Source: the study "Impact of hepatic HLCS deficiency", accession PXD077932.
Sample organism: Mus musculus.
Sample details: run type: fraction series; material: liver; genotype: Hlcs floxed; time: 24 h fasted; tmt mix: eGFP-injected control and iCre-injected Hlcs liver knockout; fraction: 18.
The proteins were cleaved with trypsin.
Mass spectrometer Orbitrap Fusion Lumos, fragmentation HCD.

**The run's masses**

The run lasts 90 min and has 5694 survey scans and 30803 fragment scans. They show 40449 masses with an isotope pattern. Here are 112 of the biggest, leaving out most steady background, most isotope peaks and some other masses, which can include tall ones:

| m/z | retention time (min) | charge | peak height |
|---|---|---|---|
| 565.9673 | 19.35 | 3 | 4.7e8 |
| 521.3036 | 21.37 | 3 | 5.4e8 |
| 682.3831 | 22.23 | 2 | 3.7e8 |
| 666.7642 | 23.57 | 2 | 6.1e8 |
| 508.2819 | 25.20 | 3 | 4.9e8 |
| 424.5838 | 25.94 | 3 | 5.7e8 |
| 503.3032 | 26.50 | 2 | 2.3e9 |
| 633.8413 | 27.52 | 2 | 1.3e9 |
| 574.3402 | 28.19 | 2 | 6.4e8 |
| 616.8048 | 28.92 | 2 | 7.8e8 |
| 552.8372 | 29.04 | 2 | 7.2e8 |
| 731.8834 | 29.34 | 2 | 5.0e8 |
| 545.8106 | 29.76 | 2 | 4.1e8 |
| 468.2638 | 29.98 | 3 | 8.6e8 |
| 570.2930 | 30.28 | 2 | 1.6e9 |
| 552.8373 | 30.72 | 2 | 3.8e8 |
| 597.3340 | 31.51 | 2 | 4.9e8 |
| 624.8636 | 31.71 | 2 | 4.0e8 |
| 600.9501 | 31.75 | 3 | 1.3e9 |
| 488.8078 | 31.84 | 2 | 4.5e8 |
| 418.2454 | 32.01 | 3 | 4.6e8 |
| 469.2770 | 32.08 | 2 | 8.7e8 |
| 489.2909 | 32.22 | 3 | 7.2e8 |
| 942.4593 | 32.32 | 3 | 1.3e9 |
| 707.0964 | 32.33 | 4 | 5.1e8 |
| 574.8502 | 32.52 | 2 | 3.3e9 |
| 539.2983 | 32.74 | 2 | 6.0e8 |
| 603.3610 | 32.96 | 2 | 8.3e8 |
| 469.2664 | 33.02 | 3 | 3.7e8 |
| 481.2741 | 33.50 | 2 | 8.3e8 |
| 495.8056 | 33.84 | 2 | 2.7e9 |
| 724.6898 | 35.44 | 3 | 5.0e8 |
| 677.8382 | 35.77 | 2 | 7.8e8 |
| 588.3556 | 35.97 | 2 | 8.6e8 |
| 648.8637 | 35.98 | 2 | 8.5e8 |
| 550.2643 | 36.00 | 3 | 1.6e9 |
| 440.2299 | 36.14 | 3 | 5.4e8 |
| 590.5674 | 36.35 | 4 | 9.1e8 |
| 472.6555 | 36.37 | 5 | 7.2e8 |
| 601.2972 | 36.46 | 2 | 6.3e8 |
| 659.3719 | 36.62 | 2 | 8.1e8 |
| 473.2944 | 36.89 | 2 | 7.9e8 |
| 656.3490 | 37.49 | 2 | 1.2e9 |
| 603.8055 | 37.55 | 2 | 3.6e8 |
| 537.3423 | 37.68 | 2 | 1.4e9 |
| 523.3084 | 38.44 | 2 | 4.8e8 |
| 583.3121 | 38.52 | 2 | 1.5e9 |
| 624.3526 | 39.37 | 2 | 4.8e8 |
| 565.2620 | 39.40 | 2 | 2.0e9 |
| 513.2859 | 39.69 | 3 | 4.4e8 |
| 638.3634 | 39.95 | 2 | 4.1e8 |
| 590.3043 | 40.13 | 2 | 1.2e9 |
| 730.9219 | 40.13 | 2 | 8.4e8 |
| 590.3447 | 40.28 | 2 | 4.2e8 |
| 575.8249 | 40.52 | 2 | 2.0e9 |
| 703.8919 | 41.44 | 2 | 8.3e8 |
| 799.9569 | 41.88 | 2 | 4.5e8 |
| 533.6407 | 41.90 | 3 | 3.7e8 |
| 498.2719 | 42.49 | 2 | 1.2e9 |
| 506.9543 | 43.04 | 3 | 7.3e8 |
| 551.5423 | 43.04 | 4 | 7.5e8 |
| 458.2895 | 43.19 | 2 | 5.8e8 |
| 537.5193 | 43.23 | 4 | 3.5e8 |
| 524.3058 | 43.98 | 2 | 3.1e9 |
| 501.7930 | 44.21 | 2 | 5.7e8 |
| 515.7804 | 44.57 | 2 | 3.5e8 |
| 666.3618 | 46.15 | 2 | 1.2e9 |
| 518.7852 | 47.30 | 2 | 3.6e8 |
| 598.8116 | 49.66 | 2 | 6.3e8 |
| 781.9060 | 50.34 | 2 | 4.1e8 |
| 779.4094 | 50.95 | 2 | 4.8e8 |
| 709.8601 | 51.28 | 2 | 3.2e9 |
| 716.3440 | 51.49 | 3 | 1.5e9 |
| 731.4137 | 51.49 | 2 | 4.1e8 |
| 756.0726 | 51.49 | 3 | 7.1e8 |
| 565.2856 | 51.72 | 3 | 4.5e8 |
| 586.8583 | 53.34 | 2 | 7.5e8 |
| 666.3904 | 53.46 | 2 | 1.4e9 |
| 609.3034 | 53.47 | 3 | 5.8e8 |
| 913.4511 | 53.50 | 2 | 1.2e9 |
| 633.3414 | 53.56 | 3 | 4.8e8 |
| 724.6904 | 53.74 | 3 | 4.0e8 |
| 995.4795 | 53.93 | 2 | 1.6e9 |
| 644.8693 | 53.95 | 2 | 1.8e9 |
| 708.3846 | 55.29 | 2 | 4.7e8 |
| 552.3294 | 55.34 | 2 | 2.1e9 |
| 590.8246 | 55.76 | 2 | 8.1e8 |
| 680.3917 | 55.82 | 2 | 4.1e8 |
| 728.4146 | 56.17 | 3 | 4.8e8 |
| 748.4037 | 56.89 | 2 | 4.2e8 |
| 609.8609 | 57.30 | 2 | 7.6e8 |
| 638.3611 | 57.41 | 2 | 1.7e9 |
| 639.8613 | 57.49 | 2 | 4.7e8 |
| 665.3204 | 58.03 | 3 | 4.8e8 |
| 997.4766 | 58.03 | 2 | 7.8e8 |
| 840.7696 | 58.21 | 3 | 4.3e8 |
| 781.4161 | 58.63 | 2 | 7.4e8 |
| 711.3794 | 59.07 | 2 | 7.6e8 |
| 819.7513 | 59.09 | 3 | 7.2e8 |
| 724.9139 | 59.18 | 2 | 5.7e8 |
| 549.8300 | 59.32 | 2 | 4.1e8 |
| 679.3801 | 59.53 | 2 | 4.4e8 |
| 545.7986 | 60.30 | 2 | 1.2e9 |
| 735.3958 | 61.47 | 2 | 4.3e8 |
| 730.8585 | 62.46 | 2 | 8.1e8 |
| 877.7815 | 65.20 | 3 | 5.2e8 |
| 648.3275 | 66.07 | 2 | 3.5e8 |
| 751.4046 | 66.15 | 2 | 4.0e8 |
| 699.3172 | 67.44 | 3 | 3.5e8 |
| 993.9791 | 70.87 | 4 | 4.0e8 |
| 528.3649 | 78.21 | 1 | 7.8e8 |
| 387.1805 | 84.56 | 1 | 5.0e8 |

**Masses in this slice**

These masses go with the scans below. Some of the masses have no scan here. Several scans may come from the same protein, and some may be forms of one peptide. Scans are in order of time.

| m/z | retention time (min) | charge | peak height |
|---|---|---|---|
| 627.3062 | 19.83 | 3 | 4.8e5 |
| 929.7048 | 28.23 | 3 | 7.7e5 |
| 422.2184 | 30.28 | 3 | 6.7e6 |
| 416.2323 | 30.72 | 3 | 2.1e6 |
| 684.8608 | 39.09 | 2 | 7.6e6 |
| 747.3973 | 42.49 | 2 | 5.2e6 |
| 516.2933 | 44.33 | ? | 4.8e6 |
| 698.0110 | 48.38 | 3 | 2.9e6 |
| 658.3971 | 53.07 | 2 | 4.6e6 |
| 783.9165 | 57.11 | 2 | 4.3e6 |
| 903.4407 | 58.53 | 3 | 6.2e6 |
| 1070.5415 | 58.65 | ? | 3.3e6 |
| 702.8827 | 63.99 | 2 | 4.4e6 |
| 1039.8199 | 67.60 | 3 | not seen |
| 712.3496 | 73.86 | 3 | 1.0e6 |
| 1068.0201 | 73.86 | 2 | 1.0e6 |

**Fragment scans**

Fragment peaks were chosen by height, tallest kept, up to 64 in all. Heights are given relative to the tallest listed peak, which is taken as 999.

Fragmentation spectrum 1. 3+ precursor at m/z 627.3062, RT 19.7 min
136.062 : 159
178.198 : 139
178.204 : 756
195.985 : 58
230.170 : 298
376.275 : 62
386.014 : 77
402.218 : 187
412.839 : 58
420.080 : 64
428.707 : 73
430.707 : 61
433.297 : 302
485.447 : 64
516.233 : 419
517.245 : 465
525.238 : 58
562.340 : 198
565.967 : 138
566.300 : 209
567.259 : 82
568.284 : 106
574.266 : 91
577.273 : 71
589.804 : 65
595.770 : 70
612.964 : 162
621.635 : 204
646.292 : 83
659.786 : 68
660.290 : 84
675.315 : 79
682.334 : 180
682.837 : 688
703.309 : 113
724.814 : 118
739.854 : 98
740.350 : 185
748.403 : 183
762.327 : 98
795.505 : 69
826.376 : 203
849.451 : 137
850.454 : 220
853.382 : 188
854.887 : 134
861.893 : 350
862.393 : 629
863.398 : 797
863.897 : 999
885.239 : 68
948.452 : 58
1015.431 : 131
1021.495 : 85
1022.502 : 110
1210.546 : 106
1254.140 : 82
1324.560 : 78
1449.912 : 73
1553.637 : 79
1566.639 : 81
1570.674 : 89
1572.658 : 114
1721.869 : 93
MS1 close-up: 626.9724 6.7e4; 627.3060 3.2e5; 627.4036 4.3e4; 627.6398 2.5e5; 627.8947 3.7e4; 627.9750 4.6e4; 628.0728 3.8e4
Ions assigned: 517.245 -> b3, 516.233 -> b8++, 433.297 -> y2, 230.170 -> whole tag, 621.635 -> precursor-NH3+++, 562.340 -> y3, 402.218 -> b2, 748.403 -> y5, 682.334 -> y11++, 849.451 -> y6, 703.309 -> b5, 739.854 -> y12++, 574.266 -> b4, 1021.495 -> y8, 660.290 -> b11++ 13C, 675.315 -> a5, 659.786 -> b11++, 376.275 -> y1
Top hit: (tmt)-GDDGERGDTGEEGK(tmt) 99%
Protein: Collectin-10 (Colec10, Q8CF98)

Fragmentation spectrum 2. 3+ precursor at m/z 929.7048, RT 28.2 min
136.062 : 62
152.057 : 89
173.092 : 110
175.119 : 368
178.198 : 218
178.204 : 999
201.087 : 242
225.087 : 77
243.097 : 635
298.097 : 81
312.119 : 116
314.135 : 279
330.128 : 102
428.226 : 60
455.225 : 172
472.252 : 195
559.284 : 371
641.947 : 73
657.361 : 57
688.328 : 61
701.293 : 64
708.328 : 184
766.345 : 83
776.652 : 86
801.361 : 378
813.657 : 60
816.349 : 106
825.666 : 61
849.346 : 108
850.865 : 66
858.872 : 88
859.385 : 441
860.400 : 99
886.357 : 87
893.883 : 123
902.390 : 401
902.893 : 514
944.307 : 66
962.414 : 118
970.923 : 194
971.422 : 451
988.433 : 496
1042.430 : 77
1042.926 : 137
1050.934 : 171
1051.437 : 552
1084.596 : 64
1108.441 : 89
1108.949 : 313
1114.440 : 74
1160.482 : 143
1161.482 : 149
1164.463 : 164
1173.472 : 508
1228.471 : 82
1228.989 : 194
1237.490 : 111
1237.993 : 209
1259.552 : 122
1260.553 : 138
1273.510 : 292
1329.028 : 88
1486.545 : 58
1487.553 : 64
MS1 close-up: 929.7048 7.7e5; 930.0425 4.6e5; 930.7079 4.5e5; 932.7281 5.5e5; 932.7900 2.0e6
Ions assigned: 243.097 -> b2, 902.893 -> y17++ 13C, 988.433 -> y9, 859.385 -> y8, 902.390 -> y17++, 801.361 -> y15++, 559.284 -> y5, 175.119 -> y1, 314.135 -> b3, 201.087 -> int EA, 1237.993 -> y22++ 13C, 472.252 -> y4, 970.923 -> y18++, 1228.989 -> y22-NH3++, 708.328 -> y13++, 455.225 -> y4-NH3, 1050.934 -> y19++, 1164.463 -> y21-NH3++, 1161.482 -> y11 13C, 1160.482 -> y11, 1260.553 -> y12 13C, 1042.926 -> y19-NH3++ 13C, 893.883 -> y17-NH3++, 1259.552 -> y12, 962.414 -> y18-NH3++, 312.119 -> int EAE-H2O, 1237.490 -> y22++, 173.092 -> int EA-CO, 330.128 -> int EAE, 1108.441 -> y20++, 858.872 -> y16++, 1329.028 -> y24-NH3++, 298.097 -> int C(cam)H, 225.087 -> b2-H2O, 1042.430 -> y19-NH3++, 688.328 -> y6, 428.226 -> int DRVG
Top hit: (ac)-AEAEEDC(cam)HSDADRVGDEGNESPAER 99%
Protein: F-box only protein 9 (Fbxo9, Q8BK06)

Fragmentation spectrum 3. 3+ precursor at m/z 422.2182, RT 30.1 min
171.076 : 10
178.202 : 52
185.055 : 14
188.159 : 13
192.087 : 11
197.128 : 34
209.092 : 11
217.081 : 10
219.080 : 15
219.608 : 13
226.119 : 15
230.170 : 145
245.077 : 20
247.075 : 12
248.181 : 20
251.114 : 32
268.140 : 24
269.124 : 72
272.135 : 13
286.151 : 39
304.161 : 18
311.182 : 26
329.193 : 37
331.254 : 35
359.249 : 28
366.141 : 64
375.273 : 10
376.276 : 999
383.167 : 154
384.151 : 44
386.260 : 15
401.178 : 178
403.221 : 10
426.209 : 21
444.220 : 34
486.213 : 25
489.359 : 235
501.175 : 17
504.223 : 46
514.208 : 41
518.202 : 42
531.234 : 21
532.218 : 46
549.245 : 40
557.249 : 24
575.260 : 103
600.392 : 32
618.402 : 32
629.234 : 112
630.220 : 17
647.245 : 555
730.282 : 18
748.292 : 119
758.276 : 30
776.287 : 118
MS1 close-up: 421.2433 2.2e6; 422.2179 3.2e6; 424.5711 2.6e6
Ions assigned: 376.276 -> y1, 647.245 -> b5, 489.359 -> y2, 401.178 -> b3, 383.167 -> b3-H2O, 230.170 -> whole tag, 748.292 -> a6, 776.287 -> b6, 629.234 -> b5-H2O, 269.124 -> b2-NH3, 532.218 -> b4, 504.223 -> a4, 384.151 -> b3-NH3, 518.202 -> int RDMD, 514.208 -> b4-H2O, 286.151 -> b2, 600.392 -> y3-H2O, 618.402 -> y3, 758.276 -> b6-H2O, 359.249 -> y1-NH3, 268.140 -> b2-H2O, 245.077 -> int DE, 630.220 -> b5-NH3, 219.080 -> int DM-CO, 272.135 -> int RD, 247.075 -> int DM, 192.087 -> b3-H2O++, 217.081 -> int DE-CO
Top hit: ERDMDELK(tmt) 99%
Protein: Sodium/potassium-transporting ATPase subunit alpha-1 (Atp1a1, Q8VDN2)

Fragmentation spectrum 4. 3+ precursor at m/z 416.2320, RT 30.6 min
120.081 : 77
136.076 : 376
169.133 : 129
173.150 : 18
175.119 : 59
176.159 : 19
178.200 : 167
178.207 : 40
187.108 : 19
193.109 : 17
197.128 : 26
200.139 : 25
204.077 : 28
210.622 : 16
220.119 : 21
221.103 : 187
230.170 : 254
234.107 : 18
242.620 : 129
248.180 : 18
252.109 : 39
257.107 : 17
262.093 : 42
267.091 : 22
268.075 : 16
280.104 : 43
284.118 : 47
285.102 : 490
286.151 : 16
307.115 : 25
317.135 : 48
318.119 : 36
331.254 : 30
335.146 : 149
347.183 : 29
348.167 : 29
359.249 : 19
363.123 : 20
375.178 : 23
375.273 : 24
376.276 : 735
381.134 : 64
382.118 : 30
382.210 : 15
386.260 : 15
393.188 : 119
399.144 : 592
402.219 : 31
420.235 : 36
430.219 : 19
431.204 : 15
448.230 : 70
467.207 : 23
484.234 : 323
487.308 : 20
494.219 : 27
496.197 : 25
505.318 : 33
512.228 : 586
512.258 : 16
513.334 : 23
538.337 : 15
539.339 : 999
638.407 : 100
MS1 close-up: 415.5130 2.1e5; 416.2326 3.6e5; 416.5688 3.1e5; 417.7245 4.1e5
Ions assigned: 539.339 -> y2, 376.276 -> y1, 399.144 -> b3, 512.228 -> b4, 285.102 -> b2, 136.076 -> imm. Y, 484.234 -> a4, 230.170 -> whole tag, 221.103 -> b2-CH4SO, 335.146 -> b3-CH4SO, 169.133 -> int PV-CO, 638.407 -> y3, 448.230 -> b4-CH4SO, 381.134 -> b3-H2O, 252.109 -> int HN, 382.118 -> b3-NH3, 494.219 -> b4-H2O, 197.128 -> int PV, 267.091 -> b2-H2O, 359.249 -> y1-NH3, 257.107 -> a2
Top hit: M(ox)HNIPVYK(tmt) 90%; alternatively MH(ox)NIPVYK(tmt) 10%
Protein: Large ribosomal subunit protein mL49 (Mrpl49, Q9CQ40)

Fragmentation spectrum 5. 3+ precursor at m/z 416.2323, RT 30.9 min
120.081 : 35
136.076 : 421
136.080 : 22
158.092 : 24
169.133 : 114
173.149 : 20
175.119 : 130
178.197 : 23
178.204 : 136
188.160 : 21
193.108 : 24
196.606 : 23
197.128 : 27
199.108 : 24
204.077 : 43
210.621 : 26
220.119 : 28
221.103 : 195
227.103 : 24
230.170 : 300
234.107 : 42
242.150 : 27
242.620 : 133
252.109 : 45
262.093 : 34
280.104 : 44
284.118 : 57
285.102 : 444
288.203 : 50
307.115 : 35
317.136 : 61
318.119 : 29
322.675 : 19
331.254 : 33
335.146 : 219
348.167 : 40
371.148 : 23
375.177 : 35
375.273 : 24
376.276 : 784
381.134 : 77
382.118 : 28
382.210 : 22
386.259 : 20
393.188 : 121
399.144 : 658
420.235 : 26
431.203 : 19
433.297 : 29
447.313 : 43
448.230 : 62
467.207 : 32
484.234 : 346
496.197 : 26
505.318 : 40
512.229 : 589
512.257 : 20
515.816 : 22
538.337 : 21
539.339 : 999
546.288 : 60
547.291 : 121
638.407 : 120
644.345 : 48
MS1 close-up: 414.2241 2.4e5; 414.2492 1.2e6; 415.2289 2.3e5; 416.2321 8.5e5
The same precursor as scan 4 and at about the same time. Shared peaks include scan 4's b2, b3, b4, y1, y2 and y3.
Ions assigned: 539.339 -> y2, 376.276 -> y1, 399.144 -> b3, 512.229 -> b4, 285.102 -> b2, 136.076 -> imm. Y, 484.234 -> a4, 230.170 -> whole tag, 335.146 -> b3-CH4SO, 221.103 -> b2-CH4SO, 638.407 -> y3, 169.133 -> int PV-CO, 381.134 -> b3-H2O, 448.230 -> b4-CH4SO, 252.109 -> int HN, 382.118 -> b3-NH3, 197.128 -> int PV, 371.148 -> a3
Top hit: M(ox)HNIPVYK(tmt) 90%; alternatively MH(ox)NIPVYK(tmt) 5%
Protein: Large ribosomal subunit protein mL49 (Mrpl49, Q9CQ40)

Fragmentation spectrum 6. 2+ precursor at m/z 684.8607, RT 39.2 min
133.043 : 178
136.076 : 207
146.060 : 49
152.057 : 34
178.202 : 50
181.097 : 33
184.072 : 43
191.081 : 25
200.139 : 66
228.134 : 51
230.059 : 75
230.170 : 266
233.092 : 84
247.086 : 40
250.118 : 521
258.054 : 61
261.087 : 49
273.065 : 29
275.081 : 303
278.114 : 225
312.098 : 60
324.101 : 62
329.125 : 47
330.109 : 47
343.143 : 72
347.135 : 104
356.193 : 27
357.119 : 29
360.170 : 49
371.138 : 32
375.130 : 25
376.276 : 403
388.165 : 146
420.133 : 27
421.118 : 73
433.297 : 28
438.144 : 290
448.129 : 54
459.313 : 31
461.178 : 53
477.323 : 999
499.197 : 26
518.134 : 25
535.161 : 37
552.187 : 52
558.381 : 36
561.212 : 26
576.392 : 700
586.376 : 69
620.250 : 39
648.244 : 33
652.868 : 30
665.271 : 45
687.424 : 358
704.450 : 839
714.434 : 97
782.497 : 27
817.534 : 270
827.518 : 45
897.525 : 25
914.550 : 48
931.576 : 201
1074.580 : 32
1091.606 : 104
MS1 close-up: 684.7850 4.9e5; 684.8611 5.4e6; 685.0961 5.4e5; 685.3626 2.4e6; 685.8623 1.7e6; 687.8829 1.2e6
Ions assigned: 477.323 -> y2, 704.450 -> y4, 576.392 -> y3, 250.118 -> a2, 376.276 -> y1, 687.424 -> y4-NH3, 275.081 -> int C(cam)N, 438.144 -> b3, 817.534 -> y5, 230.170 -> whole tag, 278.114 -> b2, 136.076 -> imm. Y, 931.576 -> y6, 133.043 -> imm. C(cam), 388.165 -> int C(cam)NI, 1091.606 -> y7, 421.118 -> b3-NH3, 200.139 -> int NI-CO, 324.101 -> int YC(cam), 552.187 -> b4, 228.134 -> int NI, 261.087 -> b2-NH3, 914.550 -> y6-NH3, 665.271 -> b5, 247.086 -> int C(cam)N-CO, 535.161 -> b4-NH3, 558.381 -> y3-H2O, 648.244 -> b5-NH3, 1074.580 -> y7-NH3, 459.313 -> y2-H2O, 356.193 -> int NIQ, 420.133 -> b3-H2O
Top hit: NYC(cam)NIQVTK(tmt) 99%
Protein: Coatomer subunit delta (Arcn1, Q5XJY5)

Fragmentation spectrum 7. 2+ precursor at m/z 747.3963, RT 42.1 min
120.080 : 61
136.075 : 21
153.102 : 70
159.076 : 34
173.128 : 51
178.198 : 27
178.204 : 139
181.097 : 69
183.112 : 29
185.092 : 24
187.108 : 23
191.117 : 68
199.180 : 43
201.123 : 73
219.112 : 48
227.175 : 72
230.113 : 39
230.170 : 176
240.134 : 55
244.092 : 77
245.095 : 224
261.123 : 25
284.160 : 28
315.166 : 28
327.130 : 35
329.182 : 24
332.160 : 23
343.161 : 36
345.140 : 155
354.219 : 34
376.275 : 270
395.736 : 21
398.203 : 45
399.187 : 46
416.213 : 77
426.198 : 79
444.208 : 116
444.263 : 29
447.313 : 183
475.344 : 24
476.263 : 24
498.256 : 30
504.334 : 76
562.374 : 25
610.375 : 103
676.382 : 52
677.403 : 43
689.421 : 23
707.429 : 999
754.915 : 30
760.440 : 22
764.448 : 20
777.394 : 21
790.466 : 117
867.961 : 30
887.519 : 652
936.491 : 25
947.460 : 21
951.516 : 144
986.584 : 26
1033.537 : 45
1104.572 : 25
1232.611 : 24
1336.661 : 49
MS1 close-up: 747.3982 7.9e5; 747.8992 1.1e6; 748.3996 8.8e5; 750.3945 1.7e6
Ions assigned: 707.429 -> y4, 887.519 -> y6-CH4SO, 376.275 -> y1, 245.095 -> int PM(ox), 447.313 -> y2, 230.170 -> whole tag, 345.140 -> int TGAD, 951.516 -> y6, 790.466 -> y5-CH4SO, 444.208 -> b5, 610.375 -> y3, 426.198 -> b5-H2O, 416.213 -> a5, 244.092 -> int GAD, 201.123 -> b2, 240.134 -> b3-H2O, 173.128 -> a2, 230.113 -> int TGA, 343.161 -> int GADV, 159.076 -> int TG, 444.263 -> y6-CH4SO++, 183.112 -> b2-H2O, 986.584 -> y7-CH4SO, 261.123 -> int PY, 476.263 -> y6++, 329.182 -> b4, 689.421 -> y4-H2O, 332.160 -> int PYA, 136.075 -> imm. Y
Top hit: VTGADVPM(ox)PYAK(tmt) 95%
Protein: Pyruvate dehydrogenase E1 component subunit beta, mitochondrial (Pdhb, Q9D051)

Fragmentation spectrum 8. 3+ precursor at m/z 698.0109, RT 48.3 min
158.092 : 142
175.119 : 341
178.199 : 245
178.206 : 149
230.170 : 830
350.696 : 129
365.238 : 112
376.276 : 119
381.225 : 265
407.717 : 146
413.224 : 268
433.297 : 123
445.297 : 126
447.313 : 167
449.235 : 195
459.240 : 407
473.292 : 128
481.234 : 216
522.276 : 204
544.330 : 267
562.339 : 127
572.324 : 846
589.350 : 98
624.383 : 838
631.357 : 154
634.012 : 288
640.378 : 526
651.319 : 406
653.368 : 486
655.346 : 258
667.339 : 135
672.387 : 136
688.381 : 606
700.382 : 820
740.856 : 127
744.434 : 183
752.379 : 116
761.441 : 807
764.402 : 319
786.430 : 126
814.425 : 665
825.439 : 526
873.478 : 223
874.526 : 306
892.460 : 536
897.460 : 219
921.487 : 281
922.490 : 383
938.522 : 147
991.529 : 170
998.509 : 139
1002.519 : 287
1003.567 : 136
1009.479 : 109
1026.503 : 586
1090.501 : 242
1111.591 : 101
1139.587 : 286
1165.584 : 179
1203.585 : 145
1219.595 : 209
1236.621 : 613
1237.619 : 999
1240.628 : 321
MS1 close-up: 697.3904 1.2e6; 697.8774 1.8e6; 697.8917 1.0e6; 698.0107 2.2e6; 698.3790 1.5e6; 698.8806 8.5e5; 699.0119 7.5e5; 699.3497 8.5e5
Ions assigned: 572.324 -> b4, 230.170 -> whole tag, 700.382 -> b5, 814.425 -> b6, 1026.503 -> b8-CH4SO, 459.240 -> b3, 175.119 -> y1, 1002.519 -> y8, 1139.587 -> b9-CH4SO, 544.330 -> a4, 1090.501 -> b8, 897.460 -> b7-CH4SO, 1203.585 -> b9, 158.092 -> y1-NH3, 672.387 -> a5, 786.430 -> a6, 752.379 -> y6
Top hit: (tmt)-DGGLQNM(ox)ELHGM(diox)IMLR 50%; alternatively (tmt)-DGGLQNM(ox)ELHGMIM(diox)LR 40%
Protein: Coatomer subunit delta (Arcn1, Q5XJY5)

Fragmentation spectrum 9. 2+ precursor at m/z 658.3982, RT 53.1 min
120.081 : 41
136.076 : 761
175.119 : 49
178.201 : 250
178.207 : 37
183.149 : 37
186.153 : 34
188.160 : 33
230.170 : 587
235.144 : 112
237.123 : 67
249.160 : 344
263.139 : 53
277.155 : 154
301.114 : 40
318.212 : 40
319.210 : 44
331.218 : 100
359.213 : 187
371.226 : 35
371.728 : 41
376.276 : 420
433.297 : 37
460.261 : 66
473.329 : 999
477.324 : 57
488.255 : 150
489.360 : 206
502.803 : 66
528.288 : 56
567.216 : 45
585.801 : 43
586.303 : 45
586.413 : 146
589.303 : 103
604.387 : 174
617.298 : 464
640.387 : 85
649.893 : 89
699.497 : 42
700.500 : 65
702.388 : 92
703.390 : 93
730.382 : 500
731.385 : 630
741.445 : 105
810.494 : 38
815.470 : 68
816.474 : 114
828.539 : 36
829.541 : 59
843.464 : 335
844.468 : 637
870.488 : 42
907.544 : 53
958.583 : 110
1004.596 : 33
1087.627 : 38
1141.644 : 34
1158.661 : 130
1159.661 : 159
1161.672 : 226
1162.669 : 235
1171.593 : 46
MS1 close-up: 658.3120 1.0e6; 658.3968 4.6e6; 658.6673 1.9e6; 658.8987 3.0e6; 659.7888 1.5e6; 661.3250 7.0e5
Ions assigned: 473.329 -> y2, 230.170 -> whole tag, 730.382 -> b4, 617.298 -> b3, 376.276 -> y1, 843.464 -> b5, 359.213 -> b1, 488.255 -> b2, 586.413 -> y3, 589.303 -> a3, 331.218 -> a1, 702.388 -> a4, 815.470 -> a5, 460.261 -> a2, 699.497 -> y4, 828.539 -> y5
Top hit: (tmt)-EEELLPK(tmt) 99%
Protein: Retinol dehydrogenase 14 (Rdh14, Q9ERI6)

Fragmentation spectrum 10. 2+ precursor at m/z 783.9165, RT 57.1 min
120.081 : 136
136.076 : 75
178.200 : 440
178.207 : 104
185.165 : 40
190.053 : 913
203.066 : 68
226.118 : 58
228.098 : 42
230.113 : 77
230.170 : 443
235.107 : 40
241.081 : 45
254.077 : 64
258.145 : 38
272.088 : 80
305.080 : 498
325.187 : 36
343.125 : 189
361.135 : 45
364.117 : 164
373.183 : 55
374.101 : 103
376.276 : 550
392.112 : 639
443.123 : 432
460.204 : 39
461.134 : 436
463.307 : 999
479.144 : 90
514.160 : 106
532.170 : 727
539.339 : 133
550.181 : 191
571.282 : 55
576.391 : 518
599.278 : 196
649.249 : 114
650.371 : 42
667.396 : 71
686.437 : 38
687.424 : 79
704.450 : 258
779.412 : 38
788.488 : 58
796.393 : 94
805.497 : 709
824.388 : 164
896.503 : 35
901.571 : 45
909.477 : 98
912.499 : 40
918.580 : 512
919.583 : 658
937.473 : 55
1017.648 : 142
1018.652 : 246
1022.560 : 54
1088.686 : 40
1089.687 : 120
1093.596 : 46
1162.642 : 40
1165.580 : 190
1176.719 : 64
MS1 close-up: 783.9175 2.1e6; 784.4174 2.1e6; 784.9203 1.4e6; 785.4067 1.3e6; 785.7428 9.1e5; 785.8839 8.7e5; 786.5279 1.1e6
Ions assigned: 463.307 -> y2, 190.053 -> b1, 532.170 -> b5-H2O, 805.497 -> y5, 392.112 -> b3, 376.276 -> y1, 576.391 -> y3, 918.580 -> y6, 305.080 -> b2, 230.170 -> whole tag, 461.134 -> b4-H2O, 704.450 -> y4, 550.181 -> b5, 364.117 -> a3, 1017.648 -> y7, 649.249 -> b6, 374.101 -> b3-H2O, 479.144 -> b4, 687.424 -> y4-NH3, 230.113 -> int TQ, 203.066 -> int DS, 241.081 -> b2-CH4SO, 361.135 -> int DSSA, 1088.686 -> y8, 258.145 -> int SAV, 686.437 -> y4-H2O
Top hit: (ac)-M(ox)DSSAVITQISK(tmt) 99%
Protein: Carboxy-terminal domain RNA polymerase II polypeptide A small phosphatase 1 (Ctdsp1, P58466)

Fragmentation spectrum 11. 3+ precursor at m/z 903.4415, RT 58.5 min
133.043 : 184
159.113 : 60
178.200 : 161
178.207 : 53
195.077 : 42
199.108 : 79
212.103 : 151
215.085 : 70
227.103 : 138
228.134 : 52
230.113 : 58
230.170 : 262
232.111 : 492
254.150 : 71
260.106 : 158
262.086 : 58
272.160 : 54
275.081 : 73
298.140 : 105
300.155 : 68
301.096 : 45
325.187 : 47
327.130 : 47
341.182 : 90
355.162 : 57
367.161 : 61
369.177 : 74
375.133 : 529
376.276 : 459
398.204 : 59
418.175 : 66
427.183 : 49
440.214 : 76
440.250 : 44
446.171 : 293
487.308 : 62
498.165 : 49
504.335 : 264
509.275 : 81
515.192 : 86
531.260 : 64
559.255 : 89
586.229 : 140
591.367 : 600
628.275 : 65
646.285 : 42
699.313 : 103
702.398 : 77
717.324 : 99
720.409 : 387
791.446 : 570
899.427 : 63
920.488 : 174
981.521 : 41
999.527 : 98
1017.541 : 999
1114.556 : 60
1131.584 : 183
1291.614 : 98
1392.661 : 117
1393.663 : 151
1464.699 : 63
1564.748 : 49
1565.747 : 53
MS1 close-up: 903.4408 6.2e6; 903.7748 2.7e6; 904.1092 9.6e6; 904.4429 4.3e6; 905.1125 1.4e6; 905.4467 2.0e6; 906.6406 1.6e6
Ions assigned: 1017.541 -> y7, 591.367 -> y3, 791.446 -> y5, 375.133 -> b3, 232.111 -> a2, 376.276 -> y1, 720.409 -> y4, 446.171 -> b4, 504.335 -> y2, 230.170 -> whole tag, 133.043 -> a1, 1131.584 -> y8, 920.488 -> y6, 260.106 -> b2, 212.103 -> int NP, 1393.663 -> y10 13C, 227.103 -> int PE, 1392.661 -> y10, 298.140 -> int PEA, 699.313 -> b7-H2O, 717.324 -> b7, 1291.614 -> y9, 999.527 -> y7-H2O, 559.255 -> b5, 509.275 -> y7++, 199.108 -> int PE-CO, 702.398 -> y4-H2O, 275.081 -> int C(cam)N, 254.150 -> int ALS-H2O, 300.155 -> int DAL, 418.175 -> a4, 628.275 -> b6-H2O, 531.260 -> a5, 899.427 -> b9-H2O, 487.308 -> y2-NH3, 1114.556 -> y8-NH3, 262.086 -> int TC(cam), 230.113 -> int QT, 272.160 -> int ALS, 1565.747 -> y12 13C, 228.134 -> int VQ, 427.183 -> int PEAE, 1564.748 -> y12, 646.285 -> b6
Top hit: C(cam)VDALSAISVQTATC(cam)NPEAESQK(tmt) 99%
Protein: Macrophage mannose receptor 1 (Mrc1, Q61830)

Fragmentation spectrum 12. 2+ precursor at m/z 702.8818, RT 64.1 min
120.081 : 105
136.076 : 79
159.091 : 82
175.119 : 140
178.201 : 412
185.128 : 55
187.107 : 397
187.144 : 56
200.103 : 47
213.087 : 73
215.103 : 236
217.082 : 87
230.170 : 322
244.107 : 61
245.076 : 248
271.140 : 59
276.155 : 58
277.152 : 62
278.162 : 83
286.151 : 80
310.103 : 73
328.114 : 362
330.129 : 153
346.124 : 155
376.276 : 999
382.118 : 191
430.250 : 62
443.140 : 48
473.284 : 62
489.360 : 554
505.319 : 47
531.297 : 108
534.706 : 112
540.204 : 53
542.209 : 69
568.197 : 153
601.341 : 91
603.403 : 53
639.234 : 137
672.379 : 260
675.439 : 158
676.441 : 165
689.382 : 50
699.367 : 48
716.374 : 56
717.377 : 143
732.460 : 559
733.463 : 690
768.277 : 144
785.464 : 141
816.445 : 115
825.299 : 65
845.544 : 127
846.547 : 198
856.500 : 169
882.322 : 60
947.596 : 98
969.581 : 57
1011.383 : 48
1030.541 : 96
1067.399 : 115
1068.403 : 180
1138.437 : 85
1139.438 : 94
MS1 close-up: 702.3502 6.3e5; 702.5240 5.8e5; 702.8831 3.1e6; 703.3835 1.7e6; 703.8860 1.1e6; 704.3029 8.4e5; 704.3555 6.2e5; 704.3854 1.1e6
Ions assigned: 376.276 -> y1, 732.460 -> y4, 489.360 -> y2, 187.107 -> a2, 328.114 -> int DET-H2O, 230.170 -> whole tag, 215.103 -> b2, 675.439 -> y3, 346.124 -> int DET, 330.129 -> b3, 845.544 -> y5, 159.091 -> imm. W, 542.209 -> b5-H2O
Top hit: DVDETIGWIK(tmt) 99%
Protein: Spectrin alpha chain, non-erythrocytic 1 (Sptan1, P16546)

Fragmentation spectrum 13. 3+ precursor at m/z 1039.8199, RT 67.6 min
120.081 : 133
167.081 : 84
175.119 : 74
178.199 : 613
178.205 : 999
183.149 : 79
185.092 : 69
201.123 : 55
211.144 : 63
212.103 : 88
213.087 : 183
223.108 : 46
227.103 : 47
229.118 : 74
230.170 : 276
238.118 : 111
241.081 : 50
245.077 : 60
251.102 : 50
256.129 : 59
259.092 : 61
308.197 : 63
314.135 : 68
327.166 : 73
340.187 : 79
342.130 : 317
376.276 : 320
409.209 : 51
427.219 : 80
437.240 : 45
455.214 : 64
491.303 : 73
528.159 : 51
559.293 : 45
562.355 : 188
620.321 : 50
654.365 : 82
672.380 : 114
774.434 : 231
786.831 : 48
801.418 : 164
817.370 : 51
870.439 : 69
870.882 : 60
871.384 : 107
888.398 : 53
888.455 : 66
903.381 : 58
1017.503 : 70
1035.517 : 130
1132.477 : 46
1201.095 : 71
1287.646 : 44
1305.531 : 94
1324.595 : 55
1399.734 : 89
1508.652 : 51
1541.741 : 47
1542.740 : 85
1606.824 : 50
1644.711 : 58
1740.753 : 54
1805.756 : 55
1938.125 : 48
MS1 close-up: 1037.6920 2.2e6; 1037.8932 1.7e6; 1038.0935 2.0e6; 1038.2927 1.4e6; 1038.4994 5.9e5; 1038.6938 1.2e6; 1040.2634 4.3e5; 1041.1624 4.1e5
Ions assigned: 376.276 -> y1, 230.170 -> whole tag, 774.434 -> y4, 562.355 -> y2, 801.418 -> b5, 120.081 -> imm. F, 1035.517 -> b7, 672.380 -> b4, 654.365 -> b4-H2O, 1017.503 -> b7-H2O, 870.439 -> b6-H2O, 888.455 -> b6, 1324.595 -> b9, 559.293 -> b3, 1287.646 -> y9-NH3
Top hit: (tmt)-AEELESFC(cam)EGGM(ox)LDSDTLNPDWK(tmt) 90%
Protein: SR-related and CTD-associated factor 4 (Scaf4, Q7TSH6)

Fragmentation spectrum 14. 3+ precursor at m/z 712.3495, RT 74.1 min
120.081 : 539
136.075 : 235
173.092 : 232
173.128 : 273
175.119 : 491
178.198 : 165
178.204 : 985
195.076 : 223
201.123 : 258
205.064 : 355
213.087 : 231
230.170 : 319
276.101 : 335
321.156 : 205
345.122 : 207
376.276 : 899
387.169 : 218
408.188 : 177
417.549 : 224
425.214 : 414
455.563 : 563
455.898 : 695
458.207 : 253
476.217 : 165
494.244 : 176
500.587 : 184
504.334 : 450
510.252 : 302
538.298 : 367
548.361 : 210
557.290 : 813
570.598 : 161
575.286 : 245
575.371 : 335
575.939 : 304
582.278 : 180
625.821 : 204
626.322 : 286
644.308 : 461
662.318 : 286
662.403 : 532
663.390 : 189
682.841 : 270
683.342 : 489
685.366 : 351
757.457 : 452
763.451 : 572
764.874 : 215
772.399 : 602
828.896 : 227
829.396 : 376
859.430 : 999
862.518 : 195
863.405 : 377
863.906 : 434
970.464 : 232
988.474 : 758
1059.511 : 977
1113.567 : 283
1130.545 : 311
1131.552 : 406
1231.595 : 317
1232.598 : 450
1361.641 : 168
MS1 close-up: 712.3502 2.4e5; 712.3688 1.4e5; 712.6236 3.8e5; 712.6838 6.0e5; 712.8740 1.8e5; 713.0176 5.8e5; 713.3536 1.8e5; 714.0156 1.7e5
Ions assigned: 859.430 -> y7, 1059.511 -> y9, 988.474 -> y8, 772.399 -> y6, 120.081 -> imm. F, 175.119 -> y1, 644.308 -> b7-H2O, 1232.598 -> y11 13C, 425.214 -> y3, 1131.552 -> y10 13C, 538.298 -> y4, 205.064 -> b2, 685.366 -> y5, 276.101 -> b3, 1231.595 -> y11, 1130.545 -> y10, 662.318 -> b7, 458.207 -> b5-H2O, 575.286 -> b6, 136.075 -> imm. Y, 970.464 -> y8-H2O, 345.122 -> b4-H2O, 321.156 -> y2-NH3, 408.188 -> y3-NH3, 476.217 -> b5
Top hit: M(ox)GASLVSIETAAESSFLSYR 99%
Protein: Macrophage mannose receptor 1 (Mrc1, Q61830)

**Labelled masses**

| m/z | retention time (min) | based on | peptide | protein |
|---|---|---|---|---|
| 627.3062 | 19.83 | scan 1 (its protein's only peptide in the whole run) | (tmt)-GDDGERGDTGEEGK(tmt) | Colec10 (rests on one peptide) |
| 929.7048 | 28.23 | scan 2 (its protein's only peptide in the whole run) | (ac)-AEAEEDC(cam)HSDADRVGDEGNESPAER | Fbxo9 (rests on one peptide) |
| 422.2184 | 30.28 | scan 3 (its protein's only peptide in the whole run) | ERDMDELK(tmt) | Atp1a1 (rests on one peptide) |
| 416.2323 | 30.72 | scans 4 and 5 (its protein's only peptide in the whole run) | M(ox)HNIPVYK(tmt) (site uncertain) | Mrpl49 (rests on one peptide) |
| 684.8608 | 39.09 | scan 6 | NYC(cam)NIQVTK(tmt) | Arcn1 |
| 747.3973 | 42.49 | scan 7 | VTGADVPM(ox)PYAK(tmt) | Pdhb |
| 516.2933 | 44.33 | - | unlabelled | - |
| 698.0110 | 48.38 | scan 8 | (tmt)-DGGLQNM(ox)ELHGM(diox)IMLR (site uncertain) | Arcn1 |
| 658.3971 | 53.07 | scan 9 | (tmt)-EEELLPK(tmt) | Rdh14 |
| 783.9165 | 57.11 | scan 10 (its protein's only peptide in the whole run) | (ac)-M(ox)DSSAVITQISK(tmt) | Ctdsp1 (rests on one peptide) |
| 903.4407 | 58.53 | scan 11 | C(cam)VDALSAISVQTATC(cam)NPEAESQK(tmt) | Mrc1 |
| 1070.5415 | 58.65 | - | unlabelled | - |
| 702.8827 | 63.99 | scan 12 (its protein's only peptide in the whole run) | DVDETIGWIK(tmt) | Sptan1 (rests on one peptide) |
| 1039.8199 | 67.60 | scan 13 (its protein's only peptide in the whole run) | (tmt)-AEELESFC(cam)EGGM(ox)LDSDTLNPDWK(tmt) | Scaf4 (rests on one peptide) |
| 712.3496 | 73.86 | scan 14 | M(ox)GASLVSIETAAESSFLSYR | Mrc1 |
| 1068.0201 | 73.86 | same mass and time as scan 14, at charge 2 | M(ox)GASLVSIETAAESSFLSYR | Mrc1 |

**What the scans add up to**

- Scans 6 and 8: 2 peptides of Coatomer subunit delta (Arcn1, Q5XJY5). These scans cover residues 289-304 and 477-485 of its 511 residues.
- Scans 11 and 14: 2 peptides of Macrophage mannose receptor 1 (Mrc1, Q61830). These scans cover residues 35-57 and 1265-1284 of its 1456 residues.